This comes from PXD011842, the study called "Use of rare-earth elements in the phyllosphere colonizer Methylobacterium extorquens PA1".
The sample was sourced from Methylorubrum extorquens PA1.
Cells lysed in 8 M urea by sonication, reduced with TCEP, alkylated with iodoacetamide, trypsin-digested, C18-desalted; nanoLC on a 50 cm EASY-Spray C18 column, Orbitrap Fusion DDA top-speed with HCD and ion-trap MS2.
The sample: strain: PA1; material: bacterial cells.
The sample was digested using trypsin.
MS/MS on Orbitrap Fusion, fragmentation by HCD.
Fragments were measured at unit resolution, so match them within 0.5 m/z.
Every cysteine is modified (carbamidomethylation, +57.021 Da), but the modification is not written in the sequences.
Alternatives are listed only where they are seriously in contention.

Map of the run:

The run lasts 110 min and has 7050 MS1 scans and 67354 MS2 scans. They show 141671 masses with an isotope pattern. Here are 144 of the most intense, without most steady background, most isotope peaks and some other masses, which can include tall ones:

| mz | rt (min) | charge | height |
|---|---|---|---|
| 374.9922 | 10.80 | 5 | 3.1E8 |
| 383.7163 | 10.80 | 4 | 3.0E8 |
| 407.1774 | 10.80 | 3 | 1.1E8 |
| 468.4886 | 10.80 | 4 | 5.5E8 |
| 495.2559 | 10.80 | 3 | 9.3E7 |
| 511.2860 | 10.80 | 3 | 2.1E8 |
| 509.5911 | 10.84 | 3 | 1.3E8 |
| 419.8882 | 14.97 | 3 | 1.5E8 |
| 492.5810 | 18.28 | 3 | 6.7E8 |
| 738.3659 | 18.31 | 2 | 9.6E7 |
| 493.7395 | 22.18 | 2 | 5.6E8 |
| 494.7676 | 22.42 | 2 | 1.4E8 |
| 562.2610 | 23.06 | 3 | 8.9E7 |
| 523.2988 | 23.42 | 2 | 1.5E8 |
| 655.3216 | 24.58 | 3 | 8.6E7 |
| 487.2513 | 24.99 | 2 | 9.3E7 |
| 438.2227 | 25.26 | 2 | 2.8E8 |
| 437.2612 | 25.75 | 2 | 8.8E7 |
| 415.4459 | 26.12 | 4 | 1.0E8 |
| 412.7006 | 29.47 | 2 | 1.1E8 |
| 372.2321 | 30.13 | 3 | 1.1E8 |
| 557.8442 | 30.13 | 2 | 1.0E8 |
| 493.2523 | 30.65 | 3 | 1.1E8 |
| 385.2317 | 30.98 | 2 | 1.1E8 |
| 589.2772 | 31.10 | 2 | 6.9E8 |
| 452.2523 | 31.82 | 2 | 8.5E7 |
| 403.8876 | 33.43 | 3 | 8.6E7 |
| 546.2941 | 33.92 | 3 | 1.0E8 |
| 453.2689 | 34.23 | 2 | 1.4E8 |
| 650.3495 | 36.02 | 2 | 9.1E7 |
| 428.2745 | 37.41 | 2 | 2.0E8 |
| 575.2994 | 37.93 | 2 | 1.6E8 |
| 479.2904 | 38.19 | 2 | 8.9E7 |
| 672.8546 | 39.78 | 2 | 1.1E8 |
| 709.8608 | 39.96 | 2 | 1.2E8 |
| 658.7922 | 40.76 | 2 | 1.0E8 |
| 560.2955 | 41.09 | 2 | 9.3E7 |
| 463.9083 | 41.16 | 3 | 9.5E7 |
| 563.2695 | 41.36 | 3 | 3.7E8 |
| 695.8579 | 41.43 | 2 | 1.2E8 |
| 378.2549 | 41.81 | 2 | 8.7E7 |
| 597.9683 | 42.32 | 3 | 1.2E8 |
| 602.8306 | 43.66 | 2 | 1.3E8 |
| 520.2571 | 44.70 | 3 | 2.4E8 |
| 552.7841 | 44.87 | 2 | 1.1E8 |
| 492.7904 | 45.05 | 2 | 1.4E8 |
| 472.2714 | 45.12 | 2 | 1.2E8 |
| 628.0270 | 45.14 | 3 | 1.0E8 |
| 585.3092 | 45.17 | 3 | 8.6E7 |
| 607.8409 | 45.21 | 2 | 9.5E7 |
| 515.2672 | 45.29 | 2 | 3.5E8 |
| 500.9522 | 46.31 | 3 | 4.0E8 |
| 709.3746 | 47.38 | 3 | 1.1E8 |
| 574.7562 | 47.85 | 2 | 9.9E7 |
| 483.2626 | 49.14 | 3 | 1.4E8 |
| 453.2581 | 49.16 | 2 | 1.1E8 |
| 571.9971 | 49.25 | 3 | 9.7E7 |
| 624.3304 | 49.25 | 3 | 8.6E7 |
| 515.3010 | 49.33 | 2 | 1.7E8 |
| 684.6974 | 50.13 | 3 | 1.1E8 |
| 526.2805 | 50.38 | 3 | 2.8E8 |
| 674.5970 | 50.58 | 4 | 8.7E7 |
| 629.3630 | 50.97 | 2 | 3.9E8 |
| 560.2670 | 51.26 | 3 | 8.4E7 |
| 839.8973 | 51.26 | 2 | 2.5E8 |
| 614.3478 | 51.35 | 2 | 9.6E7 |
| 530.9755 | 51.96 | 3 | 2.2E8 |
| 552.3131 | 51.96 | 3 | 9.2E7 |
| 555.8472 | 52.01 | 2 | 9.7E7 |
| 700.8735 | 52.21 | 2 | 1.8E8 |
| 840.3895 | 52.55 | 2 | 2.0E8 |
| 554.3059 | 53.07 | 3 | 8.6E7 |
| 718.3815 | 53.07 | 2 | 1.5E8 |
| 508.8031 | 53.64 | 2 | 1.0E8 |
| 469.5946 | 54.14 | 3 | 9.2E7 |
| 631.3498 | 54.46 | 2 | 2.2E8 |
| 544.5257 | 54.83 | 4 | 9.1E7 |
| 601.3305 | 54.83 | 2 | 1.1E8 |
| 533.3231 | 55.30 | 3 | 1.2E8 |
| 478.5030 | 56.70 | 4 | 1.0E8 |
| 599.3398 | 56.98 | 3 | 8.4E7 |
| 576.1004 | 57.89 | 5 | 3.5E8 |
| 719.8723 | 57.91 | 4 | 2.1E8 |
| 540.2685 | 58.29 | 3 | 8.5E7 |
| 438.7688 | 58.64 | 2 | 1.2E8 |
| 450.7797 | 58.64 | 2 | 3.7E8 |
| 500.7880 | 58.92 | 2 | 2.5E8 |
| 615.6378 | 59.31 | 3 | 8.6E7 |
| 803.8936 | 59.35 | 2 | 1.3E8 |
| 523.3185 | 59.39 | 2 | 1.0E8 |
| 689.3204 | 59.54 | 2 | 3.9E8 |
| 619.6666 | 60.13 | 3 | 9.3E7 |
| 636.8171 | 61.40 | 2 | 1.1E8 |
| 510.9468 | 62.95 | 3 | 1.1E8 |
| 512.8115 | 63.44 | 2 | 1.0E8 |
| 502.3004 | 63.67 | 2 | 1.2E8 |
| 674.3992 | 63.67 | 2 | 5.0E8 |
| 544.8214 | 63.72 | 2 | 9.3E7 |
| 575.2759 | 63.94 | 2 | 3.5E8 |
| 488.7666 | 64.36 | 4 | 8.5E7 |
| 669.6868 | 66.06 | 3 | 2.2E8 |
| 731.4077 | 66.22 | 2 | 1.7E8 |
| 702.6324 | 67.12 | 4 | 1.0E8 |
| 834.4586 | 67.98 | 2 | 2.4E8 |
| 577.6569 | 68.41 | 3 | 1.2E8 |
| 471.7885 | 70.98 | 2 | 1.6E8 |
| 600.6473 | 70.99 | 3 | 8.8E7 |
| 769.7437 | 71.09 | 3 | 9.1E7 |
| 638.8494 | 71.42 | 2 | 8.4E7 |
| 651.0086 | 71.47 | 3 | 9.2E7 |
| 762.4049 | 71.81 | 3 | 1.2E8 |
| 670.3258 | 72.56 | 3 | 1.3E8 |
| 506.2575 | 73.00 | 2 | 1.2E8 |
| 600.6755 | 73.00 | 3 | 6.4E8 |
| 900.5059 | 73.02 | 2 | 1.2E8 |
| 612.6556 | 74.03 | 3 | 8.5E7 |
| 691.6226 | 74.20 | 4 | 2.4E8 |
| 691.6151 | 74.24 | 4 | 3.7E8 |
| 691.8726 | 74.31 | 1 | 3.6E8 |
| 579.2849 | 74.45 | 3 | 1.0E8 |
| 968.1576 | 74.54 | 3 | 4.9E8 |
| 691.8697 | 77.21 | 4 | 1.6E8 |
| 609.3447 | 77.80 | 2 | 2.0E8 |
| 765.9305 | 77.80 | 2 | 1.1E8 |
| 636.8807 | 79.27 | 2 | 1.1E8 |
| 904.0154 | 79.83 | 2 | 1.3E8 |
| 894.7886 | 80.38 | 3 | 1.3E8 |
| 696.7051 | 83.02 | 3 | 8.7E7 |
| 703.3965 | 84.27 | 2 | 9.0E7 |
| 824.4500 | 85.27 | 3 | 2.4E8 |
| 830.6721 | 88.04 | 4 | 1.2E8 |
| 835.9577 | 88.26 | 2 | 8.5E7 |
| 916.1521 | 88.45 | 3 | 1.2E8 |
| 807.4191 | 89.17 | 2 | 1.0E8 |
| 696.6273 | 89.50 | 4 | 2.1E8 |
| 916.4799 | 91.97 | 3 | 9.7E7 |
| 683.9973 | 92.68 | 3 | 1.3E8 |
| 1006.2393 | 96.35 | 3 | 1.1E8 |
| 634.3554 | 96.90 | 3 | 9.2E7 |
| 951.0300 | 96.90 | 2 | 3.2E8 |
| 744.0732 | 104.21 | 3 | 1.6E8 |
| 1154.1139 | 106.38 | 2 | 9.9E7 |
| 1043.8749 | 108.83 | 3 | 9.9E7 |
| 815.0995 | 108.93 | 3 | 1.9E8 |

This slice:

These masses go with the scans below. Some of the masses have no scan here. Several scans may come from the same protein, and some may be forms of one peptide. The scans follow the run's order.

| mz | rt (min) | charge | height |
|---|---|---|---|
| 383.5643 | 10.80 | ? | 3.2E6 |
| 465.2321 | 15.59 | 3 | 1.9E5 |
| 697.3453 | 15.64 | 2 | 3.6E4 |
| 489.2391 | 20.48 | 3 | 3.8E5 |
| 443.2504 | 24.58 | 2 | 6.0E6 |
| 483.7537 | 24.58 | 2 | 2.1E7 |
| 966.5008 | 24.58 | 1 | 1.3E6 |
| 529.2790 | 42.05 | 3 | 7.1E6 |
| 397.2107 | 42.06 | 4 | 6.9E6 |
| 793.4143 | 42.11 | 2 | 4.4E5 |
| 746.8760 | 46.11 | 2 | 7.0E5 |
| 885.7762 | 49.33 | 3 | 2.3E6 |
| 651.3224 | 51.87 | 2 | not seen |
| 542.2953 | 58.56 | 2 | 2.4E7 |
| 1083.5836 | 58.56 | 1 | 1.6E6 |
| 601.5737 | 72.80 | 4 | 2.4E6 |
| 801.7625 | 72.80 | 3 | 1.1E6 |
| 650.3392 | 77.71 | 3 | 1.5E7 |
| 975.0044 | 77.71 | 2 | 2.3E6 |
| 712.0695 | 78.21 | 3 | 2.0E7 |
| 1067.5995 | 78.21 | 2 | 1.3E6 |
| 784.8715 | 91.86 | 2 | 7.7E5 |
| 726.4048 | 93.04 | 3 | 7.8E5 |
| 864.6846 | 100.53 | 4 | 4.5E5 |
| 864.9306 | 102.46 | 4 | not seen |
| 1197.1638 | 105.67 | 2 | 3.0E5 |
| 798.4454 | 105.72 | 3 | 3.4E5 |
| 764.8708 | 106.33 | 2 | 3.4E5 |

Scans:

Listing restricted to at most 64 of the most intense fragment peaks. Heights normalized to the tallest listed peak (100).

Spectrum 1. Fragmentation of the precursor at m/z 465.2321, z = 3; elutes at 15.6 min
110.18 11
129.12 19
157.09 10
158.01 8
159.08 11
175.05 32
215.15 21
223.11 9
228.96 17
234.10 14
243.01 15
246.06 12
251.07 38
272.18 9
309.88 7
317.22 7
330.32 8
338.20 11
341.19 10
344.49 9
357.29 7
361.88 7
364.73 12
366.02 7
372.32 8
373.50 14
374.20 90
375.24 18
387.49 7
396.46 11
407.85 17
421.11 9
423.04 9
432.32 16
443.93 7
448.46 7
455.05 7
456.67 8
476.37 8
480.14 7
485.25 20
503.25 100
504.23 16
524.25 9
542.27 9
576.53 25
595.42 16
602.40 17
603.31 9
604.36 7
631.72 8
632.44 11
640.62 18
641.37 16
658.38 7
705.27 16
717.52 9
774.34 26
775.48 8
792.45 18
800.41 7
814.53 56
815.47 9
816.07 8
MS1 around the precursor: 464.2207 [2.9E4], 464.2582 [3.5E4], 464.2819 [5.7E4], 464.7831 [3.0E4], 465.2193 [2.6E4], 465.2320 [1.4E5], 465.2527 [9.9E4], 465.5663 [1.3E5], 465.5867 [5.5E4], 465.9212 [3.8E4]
Sequence: LHPDQGGSVEGAAR (prob. 0.99)
Annotation: {"110.18": "immonium H", "157.09": "y1-H2O", "175.05": "y1", "223.11": "a2", "246.06": "y2", "251.07": "b2", "317.22": "y3", "330.32": "b3-H2O", "357.29": "y4-NH3", "374.20": "y4", "375.24": "y4 13C", "485.25": "y5-H2O", "503.25": "y5", "504.23": "y5 13C", "602.40": "y6", "603.31": "y6 13C", "705.27": "b7", "792.45": "b8"}

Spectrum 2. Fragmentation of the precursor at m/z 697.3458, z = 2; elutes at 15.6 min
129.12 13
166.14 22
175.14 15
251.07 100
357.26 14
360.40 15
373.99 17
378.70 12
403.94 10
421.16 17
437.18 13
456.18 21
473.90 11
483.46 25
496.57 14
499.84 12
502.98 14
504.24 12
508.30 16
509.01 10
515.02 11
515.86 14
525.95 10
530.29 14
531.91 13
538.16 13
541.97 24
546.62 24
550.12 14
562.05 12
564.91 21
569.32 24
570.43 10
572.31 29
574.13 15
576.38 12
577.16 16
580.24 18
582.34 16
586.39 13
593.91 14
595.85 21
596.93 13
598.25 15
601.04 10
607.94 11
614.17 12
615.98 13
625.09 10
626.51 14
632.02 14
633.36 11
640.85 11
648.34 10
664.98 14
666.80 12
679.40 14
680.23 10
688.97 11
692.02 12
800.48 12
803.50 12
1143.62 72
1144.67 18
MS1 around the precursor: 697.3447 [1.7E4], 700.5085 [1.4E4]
Sequence: LHPDQGGSVEGAAR (prob. 0.99)
Annotation: {"175.14": "y1", "251.07": "b2", "373.99": "y4 or y8^2+", "572.31": "y12^2+", "574.13": "b5-NH3", "640.85": "y13^2+", "648.34": "b6", "803.50": "y9", "1143.62": "y12", "1144.67": "y12 13C"}

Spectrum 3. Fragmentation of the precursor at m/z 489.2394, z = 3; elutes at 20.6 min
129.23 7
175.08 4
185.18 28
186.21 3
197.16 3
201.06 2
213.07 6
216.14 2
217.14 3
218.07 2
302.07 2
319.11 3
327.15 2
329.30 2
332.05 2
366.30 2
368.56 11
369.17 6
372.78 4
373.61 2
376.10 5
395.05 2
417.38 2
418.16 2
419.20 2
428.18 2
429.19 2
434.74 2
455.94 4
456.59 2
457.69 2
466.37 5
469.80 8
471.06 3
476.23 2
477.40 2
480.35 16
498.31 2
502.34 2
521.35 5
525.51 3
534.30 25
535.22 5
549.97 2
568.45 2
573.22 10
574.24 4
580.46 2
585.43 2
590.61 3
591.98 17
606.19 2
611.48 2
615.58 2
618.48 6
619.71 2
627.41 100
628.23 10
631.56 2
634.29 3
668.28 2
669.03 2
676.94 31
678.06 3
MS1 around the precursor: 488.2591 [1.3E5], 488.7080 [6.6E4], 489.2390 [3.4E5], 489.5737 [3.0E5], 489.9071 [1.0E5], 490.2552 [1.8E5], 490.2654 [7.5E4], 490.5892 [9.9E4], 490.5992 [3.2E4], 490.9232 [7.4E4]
Sequence: IVADESDRANYGR (prob. 0.99)
Annotation: {"175.08": "y1", "185.18": "a2", "213.07": "b2", "368.56": "y6^2+", "534.30": "y9^2+", "591.98": "y10^2+", "627.41": "y11^2+", "676.94": "y12^2+"}

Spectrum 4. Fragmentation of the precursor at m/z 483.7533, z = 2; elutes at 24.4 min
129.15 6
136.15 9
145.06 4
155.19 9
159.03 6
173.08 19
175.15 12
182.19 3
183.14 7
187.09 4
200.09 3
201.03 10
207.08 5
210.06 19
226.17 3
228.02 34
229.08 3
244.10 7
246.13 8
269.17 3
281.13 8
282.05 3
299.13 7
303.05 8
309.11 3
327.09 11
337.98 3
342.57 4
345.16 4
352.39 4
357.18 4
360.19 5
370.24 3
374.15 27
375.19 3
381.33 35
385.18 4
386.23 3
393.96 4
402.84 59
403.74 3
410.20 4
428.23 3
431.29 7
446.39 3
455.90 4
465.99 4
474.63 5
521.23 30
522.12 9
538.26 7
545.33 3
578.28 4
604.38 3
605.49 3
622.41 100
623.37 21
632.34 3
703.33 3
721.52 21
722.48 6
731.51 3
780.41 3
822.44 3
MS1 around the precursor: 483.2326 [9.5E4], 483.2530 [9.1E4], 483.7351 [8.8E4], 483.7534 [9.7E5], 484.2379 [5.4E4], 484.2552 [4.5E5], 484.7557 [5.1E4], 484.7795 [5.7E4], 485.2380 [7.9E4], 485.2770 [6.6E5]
Sequence: GSTVTFAQR (prob. 0.99)
Annotation: {"145.06": "b2", "175.15": "y1", "228.02": "b3-H2O", "246.13": "b3", "327.09": "b4-H2O", "345.16": "b4", "357.18": "y3-NH3", "374.15": "y3", "375.19": "y3 13C", "402.84": "y7-H2O^2+", "428.23": "b5-H2O", "521.23": "y4", "522.12": "y4 13C", "604.38": "y5-H2O", "622.41": "y5", "623.37": "y5 13C", "703.33": "y6-H2O", "721.52": "y6", "722.48": "y6 13C", "822.44": "y7"}

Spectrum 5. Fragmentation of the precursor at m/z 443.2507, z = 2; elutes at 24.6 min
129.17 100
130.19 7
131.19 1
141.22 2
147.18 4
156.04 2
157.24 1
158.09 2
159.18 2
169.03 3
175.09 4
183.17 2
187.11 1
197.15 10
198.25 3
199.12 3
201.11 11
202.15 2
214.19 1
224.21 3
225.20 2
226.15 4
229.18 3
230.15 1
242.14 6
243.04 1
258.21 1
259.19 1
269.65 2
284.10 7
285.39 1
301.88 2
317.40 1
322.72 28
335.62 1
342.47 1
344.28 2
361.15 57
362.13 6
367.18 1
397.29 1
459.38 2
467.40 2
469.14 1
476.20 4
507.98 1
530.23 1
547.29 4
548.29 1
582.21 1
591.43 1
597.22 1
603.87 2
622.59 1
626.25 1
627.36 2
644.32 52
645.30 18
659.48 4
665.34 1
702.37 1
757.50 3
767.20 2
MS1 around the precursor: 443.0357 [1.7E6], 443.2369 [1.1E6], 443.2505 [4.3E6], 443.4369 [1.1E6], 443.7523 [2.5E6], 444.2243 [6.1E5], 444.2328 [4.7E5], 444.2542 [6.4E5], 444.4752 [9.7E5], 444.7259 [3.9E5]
Sequence: KIPADWR (prob. 0.99)
Annotation: {"159.18": "immonium W", "175.09": "y1", "224.21": "b2-H2O", "242.14": "b2", "322.72": "y5^2+", "361.15": "y2", "362.13": "y2 13C", "476.20": "y3", "547.29": "y4", "548.29": "y4 13C", "644.32": "y5", "645.30": "y5 13C", "757.50": "y6"}

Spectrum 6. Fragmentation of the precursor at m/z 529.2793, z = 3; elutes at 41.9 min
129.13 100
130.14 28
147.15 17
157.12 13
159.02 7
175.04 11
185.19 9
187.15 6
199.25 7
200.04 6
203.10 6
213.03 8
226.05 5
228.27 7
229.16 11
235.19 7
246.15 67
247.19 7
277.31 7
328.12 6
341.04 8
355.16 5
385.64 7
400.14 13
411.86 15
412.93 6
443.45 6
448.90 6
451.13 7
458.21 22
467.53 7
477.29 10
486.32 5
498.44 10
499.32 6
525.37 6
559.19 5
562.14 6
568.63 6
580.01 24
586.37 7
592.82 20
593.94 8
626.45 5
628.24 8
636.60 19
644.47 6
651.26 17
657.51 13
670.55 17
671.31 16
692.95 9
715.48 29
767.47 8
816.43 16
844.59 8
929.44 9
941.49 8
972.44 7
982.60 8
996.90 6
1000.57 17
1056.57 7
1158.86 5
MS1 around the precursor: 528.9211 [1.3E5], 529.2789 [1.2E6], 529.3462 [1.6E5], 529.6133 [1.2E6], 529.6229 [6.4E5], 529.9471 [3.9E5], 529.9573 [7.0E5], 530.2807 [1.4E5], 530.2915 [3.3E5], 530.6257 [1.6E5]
Sequence: GVKDWDDLAKPDVK (prob. 0.99)
Annotation: {"129.13": "a2 or y1-H2O", "147.15": "y1", "157.12": "b2", "159.02": "immonium W", "228.27": "y2-H2O", "229.16": "y2-NH3", "246.15": "y2", "443.45": "y8^2+", "458.21": "y4", "477.29": "y12^3+", "651.26": "y11^2+", "657.51": "y6", "715.48": "y12^2+", "816.43": "b7", "929.44": "b8", "1000.57": "y9 or b9"}

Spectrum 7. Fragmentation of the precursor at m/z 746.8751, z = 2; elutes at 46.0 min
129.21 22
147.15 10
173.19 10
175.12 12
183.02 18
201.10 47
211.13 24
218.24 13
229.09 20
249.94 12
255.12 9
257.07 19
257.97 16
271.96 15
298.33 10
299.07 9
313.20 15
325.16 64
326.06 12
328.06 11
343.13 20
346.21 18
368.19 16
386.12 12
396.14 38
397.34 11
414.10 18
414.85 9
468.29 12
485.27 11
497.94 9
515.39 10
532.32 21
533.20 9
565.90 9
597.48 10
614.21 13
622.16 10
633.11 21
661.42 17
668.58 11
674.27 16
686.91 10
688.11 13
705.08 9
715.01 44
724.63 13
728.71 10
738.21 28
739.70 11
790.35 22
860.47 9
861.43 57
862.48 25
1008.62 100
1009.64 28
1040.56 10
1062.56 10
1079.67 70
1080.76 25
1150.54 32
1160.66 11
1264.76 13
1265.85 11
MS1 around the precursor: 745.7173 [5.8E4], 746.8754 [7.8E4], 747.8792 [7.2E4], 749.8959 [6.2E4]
Sequence: EVNAAFAEEWKAK (prob. 0.99)
Annotation: {"147.15": "y1", "201.10": "a2", "211.13": "b2-H2O", "218.24": "y2", "229.09": "b2", "325.16": "b3-H2O", "343.13": "b3", "346.21": "y3", "386.12": "a4", "396.14": "b4-H2O or y6^2+", "414.10": "b4", "485.27": "b5", "532.32": "y4", "533.20": "y4 13C", "614.21": "b6-H2O", "661.42": "y5", "790.35": "y6", "861.43": "y7", "862.48": "y7 13C", "1008.62": "y8", "1009.64": "y8 13C", "1079.67": "y9", "1080.76": "y9 13C", "1150.54": "y10", "1264.76": "y11", "1265.85": "y11 13C"}

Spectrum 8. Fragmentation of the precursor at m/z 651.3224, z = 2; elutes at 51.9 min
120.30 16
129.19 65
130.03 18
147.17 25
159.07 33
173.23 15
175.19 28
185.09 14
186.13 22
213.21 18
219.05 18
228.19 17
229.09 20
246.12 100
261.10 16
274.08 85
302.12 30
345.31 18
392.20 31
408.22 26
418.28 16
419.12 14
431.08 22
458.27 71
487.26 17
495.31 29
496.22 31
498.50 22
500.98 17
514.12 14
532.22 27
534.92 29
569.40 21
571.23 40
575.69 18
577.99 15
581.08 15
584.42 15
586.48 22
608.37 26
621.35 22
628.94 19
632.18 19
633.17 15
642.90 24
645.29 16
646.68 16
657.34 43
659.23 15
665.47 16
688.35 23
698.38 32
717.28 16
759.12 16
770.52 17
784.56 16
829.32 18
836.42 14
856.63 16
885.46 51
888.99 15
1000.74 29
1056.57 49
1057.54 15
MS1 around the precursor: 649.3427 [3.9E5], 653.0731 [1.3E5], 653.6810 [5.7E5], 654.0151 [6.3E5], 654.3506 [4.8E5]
Relative to scan 6, this peptide measures about 284.19 Da lighter. Shared peaks include scan 6's y1, y2, y4 and y6. Moved by the same mass: scan 6's b7 to 532.22 (b4 here), b8 to 645.29 (b5 here).
Sequence: DWDDLAKPDVK (prob. 0.99)
Annotation: {"129.19": "y1-H2O", "147.17": "y1", "159.07": "immonium W", "228.19": "y2-H2O", "229.09": "y2-NH3", "246.12": "y2", "274.08": "a2", "302.12": "b2", "458.27": "y4", "500.98": "y9^2+", "514.12": "b4-H2O", "532.22": "b4", "569.40": "y5-NH3 or b10-H2O^2+", "586.48": "y5", "645.29": "b5", "657.34": "y6", "698.38": "b6-H2O", "770.52": "y7", "885.46": "y8", "1000.74": "y9", "1056.57": "b9", "1057.54": "b9 13C"}

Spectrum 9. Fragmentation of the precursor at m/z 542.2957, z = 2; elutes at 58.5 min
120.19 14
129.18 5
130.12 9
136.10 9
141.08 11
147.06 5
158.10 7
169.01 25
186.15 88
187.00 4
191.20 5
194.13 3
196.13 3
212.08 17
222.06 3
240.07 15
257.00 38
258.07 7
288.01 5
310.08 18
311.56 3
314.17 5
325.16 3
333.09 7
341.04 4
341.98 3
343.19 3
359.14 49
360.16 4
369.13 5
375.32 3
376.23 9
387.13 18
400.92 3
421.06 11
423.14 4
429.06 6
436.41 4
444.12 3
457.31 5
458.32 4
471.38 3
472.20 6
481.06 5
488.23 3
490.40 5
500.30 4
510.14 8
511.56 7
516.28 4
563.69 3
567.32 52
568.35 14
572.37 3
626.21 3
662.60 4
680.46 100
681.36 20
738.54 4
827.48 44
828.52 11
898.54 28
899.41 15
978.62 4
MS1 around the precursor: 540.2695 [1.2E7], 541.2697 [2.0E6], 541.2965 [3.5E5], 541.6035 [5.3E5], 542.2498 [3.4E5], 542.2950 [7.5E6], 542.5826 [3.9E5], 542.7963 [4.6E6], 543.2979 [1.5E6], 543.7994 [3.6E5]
Sequence: ANAFLGSLYK (prob. 0.99)
Annotation: {"120.19": "immonium F", "129.18": "y1-H2O", "130.12": "y1-NH3", "136.10": "immonium Y", "147.06": "y1", "158.10": "a2", "169.01": "b2-NH3", "186.15": "b2", "240.07": "b3-NH3", "257.00": "b3", "310.08": "y2", "376.23": "a4", "387.13": "b4-NH3", "423.14": "y3", "500.30": "b5-NH3", "510.14": "y4", "567.32": "y5", "568.35": "y5 13C", "680.46": "y6", "681.36": "y6 13C", "827.48": "y7", "828.52": "y7 13C", "898.54": "y8", "899.41": "y8 13C"}

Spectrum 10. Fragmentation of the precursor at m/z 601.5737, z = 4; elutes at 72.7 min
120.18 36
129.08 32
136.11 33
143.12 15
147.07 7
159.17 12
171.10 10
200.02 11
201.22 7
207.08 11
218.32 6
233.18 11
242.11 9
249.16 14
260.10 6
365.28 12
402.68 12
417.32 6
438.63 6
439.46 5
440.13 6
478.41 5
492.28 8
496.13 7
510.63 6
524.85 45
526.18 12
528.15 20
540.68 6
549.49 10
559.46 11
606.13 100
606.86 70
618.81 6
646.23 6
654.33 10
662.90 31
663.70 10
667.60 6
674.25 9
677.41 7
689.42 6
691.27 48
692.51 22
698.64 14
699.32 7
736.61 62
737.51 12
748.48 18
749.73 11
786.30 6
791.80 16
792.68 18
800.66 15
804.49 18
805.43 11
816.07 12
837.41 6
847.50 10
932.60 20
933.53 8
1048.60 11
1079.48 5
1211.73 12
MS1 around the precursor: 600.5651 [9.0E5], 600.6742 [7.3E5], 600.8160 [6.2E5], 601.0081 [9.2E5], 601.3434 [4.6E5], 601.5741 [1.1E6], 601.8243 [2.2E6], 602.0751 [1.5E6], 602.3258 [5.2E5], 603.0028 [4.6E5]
Sequence: KQAEAYLQFLYGDKAQAIFAK (prob. 0.99)
Annotation: {"120.18": "immonium F", "129.08": "b2^2+ or y1-H2O", "136.11": "immonium Y", "147.07": "y1", "218.32": "y2", "365.28": "y3", "402.68": "b7^2+", "478.41": "y4", "524.85": "y10^2+", "549.49": "y5", "606.13": "y11^2+", "662.90": "y12^2+", "677.41": "y6", "691.27": "b6", "736.61": "y13^2+", "748.48": "y7", "800.66": "y14^2+", "804.49": "b7", "805.43": "b7 13C", "932.60": "b8", "933.53": "b8 13C", "1048.60": "y10", "1079.48": "b9", "1211.73": "y11"}

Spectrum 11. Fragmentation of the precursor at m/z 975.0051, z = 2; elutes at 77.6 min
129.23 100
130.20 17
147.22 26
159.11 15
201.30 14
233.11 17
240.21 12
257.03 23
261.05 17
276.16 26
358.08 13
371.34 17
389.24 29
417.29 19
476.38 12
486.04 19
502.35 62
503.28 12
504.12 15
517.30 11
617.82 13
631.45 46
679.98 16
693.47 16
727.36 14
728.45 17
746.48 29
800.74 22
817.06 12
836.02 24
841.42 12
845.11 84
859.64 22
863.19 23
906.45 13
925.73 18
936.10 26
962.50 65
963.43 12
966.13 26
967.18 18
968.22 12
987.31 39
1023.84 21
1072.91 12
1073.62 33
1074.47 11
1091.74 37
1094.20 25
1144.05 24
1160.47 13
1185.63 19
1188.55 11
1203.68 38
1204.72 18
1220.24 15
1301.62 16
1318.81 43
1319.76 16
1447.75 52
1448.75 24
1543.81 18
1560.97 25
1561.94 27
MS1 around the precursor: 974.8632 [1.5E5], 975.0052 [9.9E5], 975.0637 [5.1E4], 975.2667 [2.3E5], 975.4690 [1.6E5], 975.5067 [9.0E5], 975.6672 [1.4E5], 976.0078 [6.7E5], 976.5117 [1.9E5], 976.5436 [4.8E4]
Sequence: LFKIEDLQGSWDEIQK (prob. 0.99)
Annotation: {"129.23": "y1-H2O", "147.22": "y1", "159.11": "immonium W", "233.11": "a2", "371.34": "b3-H2O or y3-NH3", "389.24": "b3", "502.35": "b4", "503.28": "b4 13C", "517.30": "y4", "631.45": "b5", "728.45": "b6-H2O", "746.48": "b6", "845.11": "y14^2+", "859.64": "b7", "962.50": "y8", "963.43": "y8 13C", "966.13": "parent-H2O^2+", "1185.63": "y10-H2O", "1203.68": "y10", "1204.72": "y10 13C", "1318.81": "y11", "1319.76": "y11 13C", "1447.75": "y12", "1448.75": "y12 13C", "1543.81": "b13-H2O or y13-NH3", "1560.97": "y13", "1561.94": "b13"}

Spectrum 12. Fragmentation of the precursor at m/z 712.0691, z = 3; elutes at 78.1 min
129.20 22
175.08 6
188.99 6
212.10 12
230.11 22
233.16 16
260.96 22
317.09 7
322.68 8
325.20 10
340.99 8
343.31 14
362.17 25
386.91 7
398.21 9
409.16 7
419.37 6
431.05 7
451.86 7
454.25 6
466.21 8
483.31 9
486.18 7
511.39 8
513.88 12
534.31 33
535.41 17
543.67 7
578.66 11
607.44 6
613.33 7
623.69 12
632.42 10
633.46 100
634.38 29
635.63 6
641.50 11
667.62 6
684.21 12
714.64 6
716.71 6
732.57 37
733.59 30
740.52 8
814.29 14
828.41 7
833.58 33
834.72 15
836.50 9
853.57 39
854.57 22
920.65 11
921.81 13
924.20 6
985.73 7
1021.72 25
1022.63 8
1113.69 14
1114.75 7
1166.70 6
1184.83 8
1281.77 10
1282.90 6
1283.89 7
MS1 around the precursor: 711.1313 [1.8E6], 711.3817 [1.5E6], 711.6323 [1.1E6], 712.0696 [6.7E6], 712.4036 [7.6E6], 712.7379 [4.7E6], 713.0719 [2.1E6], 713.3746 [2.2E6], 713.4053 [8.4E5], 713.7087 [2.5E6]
Sequence: TKLPNEGLPYTSTVVFLVR (prob. 0.99)
Annotation: {"175.08": "y1", "230.11": "b2", "325.20": "b3-H2O", "343.31": "b3", "511.39": "y9^2+", "534.31": "y4", "632.42": "y11-H2O^2+", "633.46": "y5", "634.38": "y5 13C", "641.50": "y11^2+", "732.57": "y6", "740.52": "b7", "833.58": "y7", "834.72": "y7 13C", "836.50": "b8-NH3", "853.57": "b8", "854.57": "b8 13C", "920.65": "y8", "1021.72": "y9", "1022.63": "y9 13C", "1113.69": "b10", "1114.75": "b10 13C", "1166.70": "y10-H2O", "1184.83": "y10", "1281.77": "y11", "1282.90": "y11 13C"}

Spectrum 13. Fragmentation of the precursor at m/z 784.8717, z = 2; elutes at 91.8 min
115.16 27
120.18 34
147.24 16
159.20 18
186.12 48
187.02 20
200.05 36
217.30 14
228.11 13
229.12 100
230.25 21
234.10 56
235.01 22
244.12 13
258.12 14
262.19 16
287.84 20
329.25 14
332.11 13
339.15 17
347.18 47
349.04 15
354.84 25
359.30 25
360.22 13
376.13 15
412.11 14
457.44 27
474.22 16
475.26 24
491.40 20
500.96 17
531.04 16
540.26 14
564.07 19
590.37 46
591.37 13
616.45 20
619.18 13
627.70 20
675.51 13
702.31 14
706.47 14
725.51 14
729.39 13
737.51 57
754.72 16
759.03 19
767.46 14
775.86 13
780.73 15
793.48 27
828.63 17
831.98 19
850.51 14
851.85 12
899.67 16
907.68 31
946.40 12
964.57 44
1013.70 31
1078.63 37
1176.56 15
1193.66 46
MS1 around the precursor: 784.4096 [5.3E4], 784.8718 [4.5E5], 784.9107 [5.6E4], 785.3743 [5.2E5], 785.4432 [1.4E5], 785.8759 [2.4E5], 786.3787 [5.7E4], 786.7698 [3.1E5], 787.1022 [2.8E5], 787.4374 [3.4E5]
Sequence: [Carbamyl]-ANFDNGGLFDQLSK (prob. 0.80); anything else (prob. 0.20)
Annotation: {"115.16": "b1", "120.18": "immonium F", "147.24": "y1", "229.12": "b2", "234.10": "y2", "329.25": "y3-H2O", "347.18": "y3", "359.30": "b3-NH3", "376.13": "b3", "474.22": "b4-NH3", "475.26": "y4", "491.40": "b4", "590.37": "y5", "591.37": "y5 13C", "702.31": "b7-NH3", "737.51": "y6", "775.86": "parent-H2O^2+", "850.51": "y7", "907.68": "y8", "964.57": "y9", "1078.63": "y10", "1176.56": "y11-NH3", "1193.66": "y11"}

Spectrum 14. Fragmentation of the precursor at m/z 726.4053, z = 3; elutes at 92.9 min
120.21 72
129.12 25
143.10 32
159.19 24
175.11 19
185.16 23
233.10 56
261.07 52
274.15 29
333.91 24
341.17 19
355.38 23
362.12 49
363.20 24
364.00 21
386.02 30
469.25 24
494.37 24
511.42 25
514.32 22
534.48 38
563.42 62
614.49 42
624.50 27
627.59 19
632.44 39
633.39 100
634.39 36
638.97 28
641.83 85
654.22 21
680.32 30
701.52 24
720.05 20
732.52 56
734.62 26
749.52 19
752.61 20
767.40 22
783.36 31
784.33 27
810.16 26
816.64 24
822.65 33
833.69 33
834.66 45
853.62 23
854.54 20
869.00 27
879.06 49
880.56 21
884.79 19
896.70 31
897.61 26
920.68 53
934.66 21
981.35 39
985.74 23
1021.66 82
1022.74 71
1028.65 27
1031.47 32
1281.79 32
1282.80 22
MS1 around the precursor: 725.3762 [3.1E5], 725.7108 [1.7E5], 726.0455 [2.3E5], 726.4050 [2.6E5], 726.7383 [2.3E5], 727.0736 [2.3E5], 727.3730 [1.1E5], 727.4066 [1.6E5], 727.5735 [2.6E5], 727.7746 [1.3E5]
Sequence: [Carbamyl]-TKLPNEGLPYTSTVVFLVR (prob. 0.50); TK[Carbamyl]LPNEGLPYTSTVVFLVR (prob. 0.20); anything else (prob. 0.30)
Annotation (top candidate): {"120.21": "immonium F", "175.11": "y1", "274.15": "y2", "511.42": "y9^2+", "534.48": "y4", "633.39": "y5", "634.39": "y5 13C", "641.83": "y11^2+", "732.52": "y6", "783.36": "b7", "816.64": "y7-NH3", "822.65": "b15^2+", "833.69": "y7", "896.70": "y16^2+ or b8", "920.68": "y8", "1021.66": "y9", "1281.79": "y11", "1282.80": "y11 13C"}

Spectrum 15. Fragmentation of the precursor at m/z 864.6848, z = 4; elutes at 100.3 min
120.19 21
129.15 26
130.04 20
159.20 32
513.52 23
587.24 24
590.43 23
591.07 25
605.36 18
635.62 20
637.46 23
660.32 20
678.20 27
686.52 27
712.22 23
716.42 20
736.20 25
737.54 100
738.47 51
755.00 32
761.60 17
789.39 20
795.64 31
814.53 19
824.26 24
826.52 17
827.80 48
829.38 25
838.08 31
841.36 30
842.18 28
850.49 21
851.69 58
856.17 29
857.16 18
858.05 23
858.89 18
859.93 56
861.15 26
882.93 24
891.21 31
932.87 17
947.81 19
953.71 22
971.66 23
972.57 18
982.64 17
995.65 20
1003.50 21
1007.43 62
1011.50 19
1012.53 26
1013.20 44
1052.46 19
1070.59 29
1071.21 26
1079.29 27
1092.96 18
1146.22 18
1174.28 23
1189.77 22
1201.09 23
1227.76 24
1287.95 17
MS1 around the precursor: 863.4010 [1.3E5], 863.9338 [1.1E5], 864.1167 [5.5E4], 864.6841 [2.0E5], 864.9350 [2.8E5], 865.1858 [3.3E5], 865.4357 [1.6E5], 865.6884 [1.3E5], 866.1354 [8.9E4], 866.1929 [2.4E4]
Sequence: LFKIEDLQGSWDEIQKANFDNGGLFDQLSK (prob. 0.90)
Annotation: {"120.19": "immonium F", "129.15": "y1-H2O", "159.20": "immonium W", "590.43": "y5", "737.54": "y6", "738.47": "y6 13C", "827.80": "y15^2+", "838.08": "b14^2+", "850.49": "y7", "891.21": "y16^2+", "1012.53": "y18^2+", "1189.77": "b20^2+"}

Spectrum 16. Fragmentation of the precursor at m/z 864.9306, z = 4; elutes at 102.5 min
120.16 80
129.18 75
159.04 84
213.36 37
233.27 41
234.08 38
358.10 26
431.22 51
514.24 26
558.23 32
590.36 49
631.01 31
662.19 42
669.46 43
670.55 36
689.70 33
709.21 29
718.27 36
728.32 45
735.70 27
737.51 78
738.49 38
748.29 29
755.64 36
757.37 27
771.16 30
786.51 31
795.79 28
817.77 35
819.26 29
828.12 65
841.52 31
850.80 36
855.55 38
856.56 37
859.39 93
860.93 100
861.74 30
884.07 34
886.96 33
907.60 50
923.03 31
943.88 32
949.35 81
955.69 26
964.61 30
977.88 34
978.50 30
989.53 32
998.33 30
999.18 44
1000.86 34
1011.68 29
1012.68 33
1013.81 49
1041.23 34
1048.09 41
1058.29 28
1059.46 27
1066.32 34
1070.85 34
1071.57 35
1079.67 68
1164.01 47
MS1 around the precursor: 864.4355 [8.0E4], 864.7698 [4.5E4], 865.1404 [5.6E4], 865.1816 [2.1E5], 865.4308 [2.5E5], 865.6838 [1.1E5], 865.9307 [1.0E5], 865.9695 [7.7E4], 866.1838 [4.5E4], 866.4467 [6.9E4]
Relative to scan 15, the neutral mass is about 0.98 Da heavier. Shared peaks include scan 15's y5, y6 and y15^2+.
Sequence: LFKIEDLQGSWDEIQKANFDN[Deamidated]GGLFDQLSK (prob. 0.90); LFKIEDLQGSWDEIQKAN[Deamidated]FDNGGLFDQLSK (prob. 0.05)
Annotation (top candidate): {"120.16": "immonium F", "129.18": "y1-H2O", "159.04": "immonium W", "233.27": "a2", "590.36": "y5", "737.51": "y6", "738.49": "y6 13C", "819.26": "y15-H2O^2+", "828.12": "y15^2+", "859.39": "b7", "907.60": "y8", "964.61": "y9", "1070.85": "y19^2+", "1079.67": "y10", "1164.01": "y20^2+"}

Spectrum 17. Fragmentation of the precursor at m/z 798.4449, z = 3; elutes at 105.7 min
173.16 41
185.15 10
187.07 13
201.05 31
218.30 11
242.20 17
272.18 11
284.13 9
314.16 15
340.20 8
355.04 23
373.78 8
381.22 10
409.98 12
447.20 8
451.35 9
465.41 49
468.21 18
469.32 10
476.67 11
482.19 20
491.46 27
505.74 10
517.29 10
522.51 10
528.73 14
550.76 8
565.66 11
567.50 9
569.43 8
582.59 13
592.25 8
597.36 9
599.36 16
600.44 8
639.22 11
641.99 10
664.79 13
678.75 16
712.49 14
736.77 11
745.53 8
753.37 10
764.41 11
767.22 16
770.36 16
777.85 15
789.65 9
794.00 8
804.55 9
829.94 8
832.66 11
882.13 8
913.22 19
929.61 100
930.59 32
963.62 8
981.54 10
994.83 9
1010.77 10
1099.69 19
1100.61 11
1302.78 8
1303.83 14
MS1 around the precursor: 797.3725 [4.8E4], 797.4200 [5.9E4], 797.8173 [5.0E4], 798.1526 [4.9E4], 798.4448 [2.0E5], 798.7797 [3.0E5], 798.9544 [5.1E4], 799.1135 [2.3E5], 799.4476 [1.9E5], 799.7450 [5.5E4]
Sequence: TVIDGIPADVVTLGIPSDIDAIAK (prob. 0.99)
Annotation: {"173.16": "a2", "201.05": "b2", "218.30": "y2", "314.16": "b3", "465.41": "y9^2+", "468.21": "b5-H2O", "517.29": "y5", "550.76": "y11^2+", "599.36": "b6", "600.44": "b6 13C", "745.53": "y7", "767.22": "b8", "832.66": "y8", "929.61": "y9", "930.59": "y9 13C", "963.62": "b10-H2O", "981.54": "b10", "1099.69": "y11", "1100.61": "y11 13C"}

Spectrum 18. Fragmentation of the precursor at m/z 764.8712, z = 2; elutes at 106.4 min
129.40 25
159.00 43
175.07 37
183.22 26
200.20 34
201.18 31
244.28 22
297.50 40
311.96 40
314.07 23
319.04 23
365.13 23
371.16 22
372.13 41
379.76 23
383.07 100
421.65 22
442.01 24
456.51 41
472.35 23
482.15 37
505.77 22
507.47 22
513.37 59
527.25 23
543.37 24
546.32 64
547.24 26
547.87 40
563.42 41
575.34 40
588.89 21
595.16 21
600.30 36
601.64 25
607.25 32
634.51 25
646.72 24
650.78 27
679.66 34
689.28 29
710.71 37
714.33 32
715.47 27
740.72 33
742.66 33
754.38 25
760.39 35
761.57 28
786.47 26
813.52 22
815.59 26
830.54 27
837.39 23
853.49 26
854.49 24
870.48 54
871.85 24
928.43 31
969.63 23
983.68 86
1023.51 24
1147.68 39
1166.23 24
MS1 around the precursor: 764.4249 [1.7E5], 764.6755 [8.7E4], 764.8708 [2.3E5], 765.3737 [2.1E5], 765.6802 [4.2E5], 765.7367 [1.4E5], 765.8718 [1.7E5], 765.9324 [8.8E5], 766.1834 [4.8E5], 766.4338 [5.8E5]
Sequence: [Gln->pyro-Glu]-QAEAYLQFLYGDK (prob. 0.99)
Annotation: {"183.22": "b2", "311.96": "b3", "319.04": "y3", "365.13": "b4-H2O", "372.13": "y6^2+", "383.07": "b4", "482.15": "y4", "546.32": "b5", "547.24": "b5 13C", "595.16": "y5", "742.66": "y6", "853.49": "y7-NH3", "870.48": "y7", "983.68": "y8"}

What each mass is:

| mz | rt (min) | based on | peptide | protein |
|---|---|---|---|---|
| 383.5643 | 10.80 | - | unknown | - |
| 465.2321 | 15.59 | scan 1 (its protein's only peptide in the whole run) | LHPDQGGSVEGAAR | DnaJ domain-containing protein (A0AAX3WHP4) (rests on one peptide) |
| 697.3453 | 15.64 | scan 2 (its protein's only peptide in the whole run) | LHPDQGGSVEGAAR | DnaJ domain-containing protein (A0AAX3WHP4) (rests on one peptide) |
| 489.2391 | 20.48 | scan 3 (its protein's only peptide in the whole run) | IVADESDRANYGR | rsmA (rests on one peptide) |
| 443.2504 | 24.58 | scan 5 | KIPADWR | Sulfate ABC transporter substrate-binding protein (A0AAX3WGA7) |
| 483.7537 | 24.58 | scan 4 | GSTVTFAQR | Sulfate ABC transporter substrate-binding protein (A0AAX3WGA7) |
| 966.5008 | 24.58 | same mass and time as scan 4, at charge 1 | GSTVTFAQR | Sulfate ABC transporter substrate-binding protein (A0AAX3WGA7) |
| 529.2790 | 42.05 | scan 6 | GVKDWDDLAKPDVK | Sulfate ABC transporter substrate-binding protein (A0AAX3WGA7) |
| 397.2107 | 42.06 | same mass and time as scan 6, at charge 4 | GVKDWDDLAKPDVK | Sulfate ABC transporter substrate-binding protein (A0AAX3WGA7) |
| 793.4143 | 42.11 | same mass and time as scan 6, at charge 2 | GVKDWDDLAKPDVK | Sulfate ABC transporter substrate-binding protein (A0AAX3WGA7) |
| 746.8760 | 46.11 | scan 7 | EVNAAFAEEWKAK | Sulfate ABC transporter substrate-binding protein (A0AAX3WGA7) |
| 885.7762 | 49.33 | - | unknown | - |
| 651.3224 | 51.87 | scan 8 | DWDDLAKPDVK | Sulfate ABC transporter substrate-binding protein (A0AAX3WGA7) |
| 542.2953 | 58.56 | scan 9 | ANAFLGSLYK | Sulfate ABC transporter substrate-binding protein (A0AAX3WGA7) |
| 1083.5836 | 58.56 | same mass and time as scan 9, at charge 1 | ANAFLGSLYK | Sulfate ABC transporter substrate-binding protein (A0AAX3WGA7) |
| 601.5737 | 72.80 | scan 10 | KQAEAYLQFLYGDKAQAIFAK | Sulfate ABC transporter substrate-binding protein (A0AAX3WGA7) |
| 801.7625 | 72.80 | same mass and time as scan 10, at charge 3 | KQAEAYLQFLYGDKAQAIFAK | Sulfate ABC transporter substrate-binding protein (A0AAX3WGA7) |
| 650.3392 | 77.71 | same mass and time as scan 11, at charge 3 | LFKIEDLQGSWDEIQK | Sulfate ABC transporter substrate-binding protein (A0AAX3WGA7) |
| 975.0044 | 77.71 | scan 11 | LFKIEDLQGSWDEIQK | Sulfate ABC transporter substrate-binding protein (A0AAX3WGA7) |
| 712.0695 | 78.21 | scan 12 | TKLPNEGLPYTSTVVFLVR | Sulfate ABC transporter substrate-binding protein (A0AAX3WGA7) |
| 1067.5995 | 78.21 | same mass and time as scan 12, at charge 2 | TKLPNEGLPYTSTVVFLVR | Sulfate ABC transporter substrate-binding protein (A0AAX3WGA7) |
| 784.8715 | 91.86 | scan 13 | [Carbamyl]-ANFDNGGLFDQLSK (uncertain) | Sulfate ABC transporter substrate-binding protein (A0AAX3WGA7), if the peptide is right |
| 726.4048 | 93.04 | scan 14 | [Carbamyl]-TKLPNEGLPYTSTVVFLVR (only a guess) | Sulfate ABC transporter substrate-binding protein (A0AAX3WGA7), if the peptide is right |
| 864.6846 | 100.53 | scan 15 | LFKIEDLQGSWDEIQKANFDNGGLFDQLSK | Sulfate ABC transporter substrate-binding protein (A0AAX3WGA7) |
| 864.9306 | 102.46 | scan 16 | LFKIEDLQGSWDEIQKANFDN[Deamidated]GGLFDQLSK (site uncertain) | Sulfate ABC transporter substrate-binding protein (A0AAX3WGA7) |
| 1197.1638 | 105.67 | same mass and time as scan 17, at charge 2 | TVIDGIPADVVTLGIPSDIDAIAK | Sulfate ABC transporter substrate-binding protein (A0AAX3WGA7) |
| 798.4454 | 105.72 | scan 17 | TVIDGIPADVVTLGIPSDIDAIAK | Sulfate ABC transporter substrate-binding protein (A0AAX3WGA7) |
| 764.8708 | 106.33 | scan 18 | [Gln->pyro-Glu]-QAEAYLQFLYGDK | Sulfate ABC transporter substrate-binding protein (A0AAX3WGA7) |

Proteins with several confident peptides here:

- Scans 4, 5, 6, 7, 8, 9, 10, 11, 12, 15, 16, 17 and 18: 12 peptides of Sulfate ABC transporter substrate-binding protein (KEC54_03190, A0AAX3WGA7, Methylorubrum extorquens). These scans cover residues 60-72, 92-115, 119-144, 150-163, 197-206, 217-225, 279-299 and 323-352 of its 355 residues. Scans 13 and 14 may belong here too.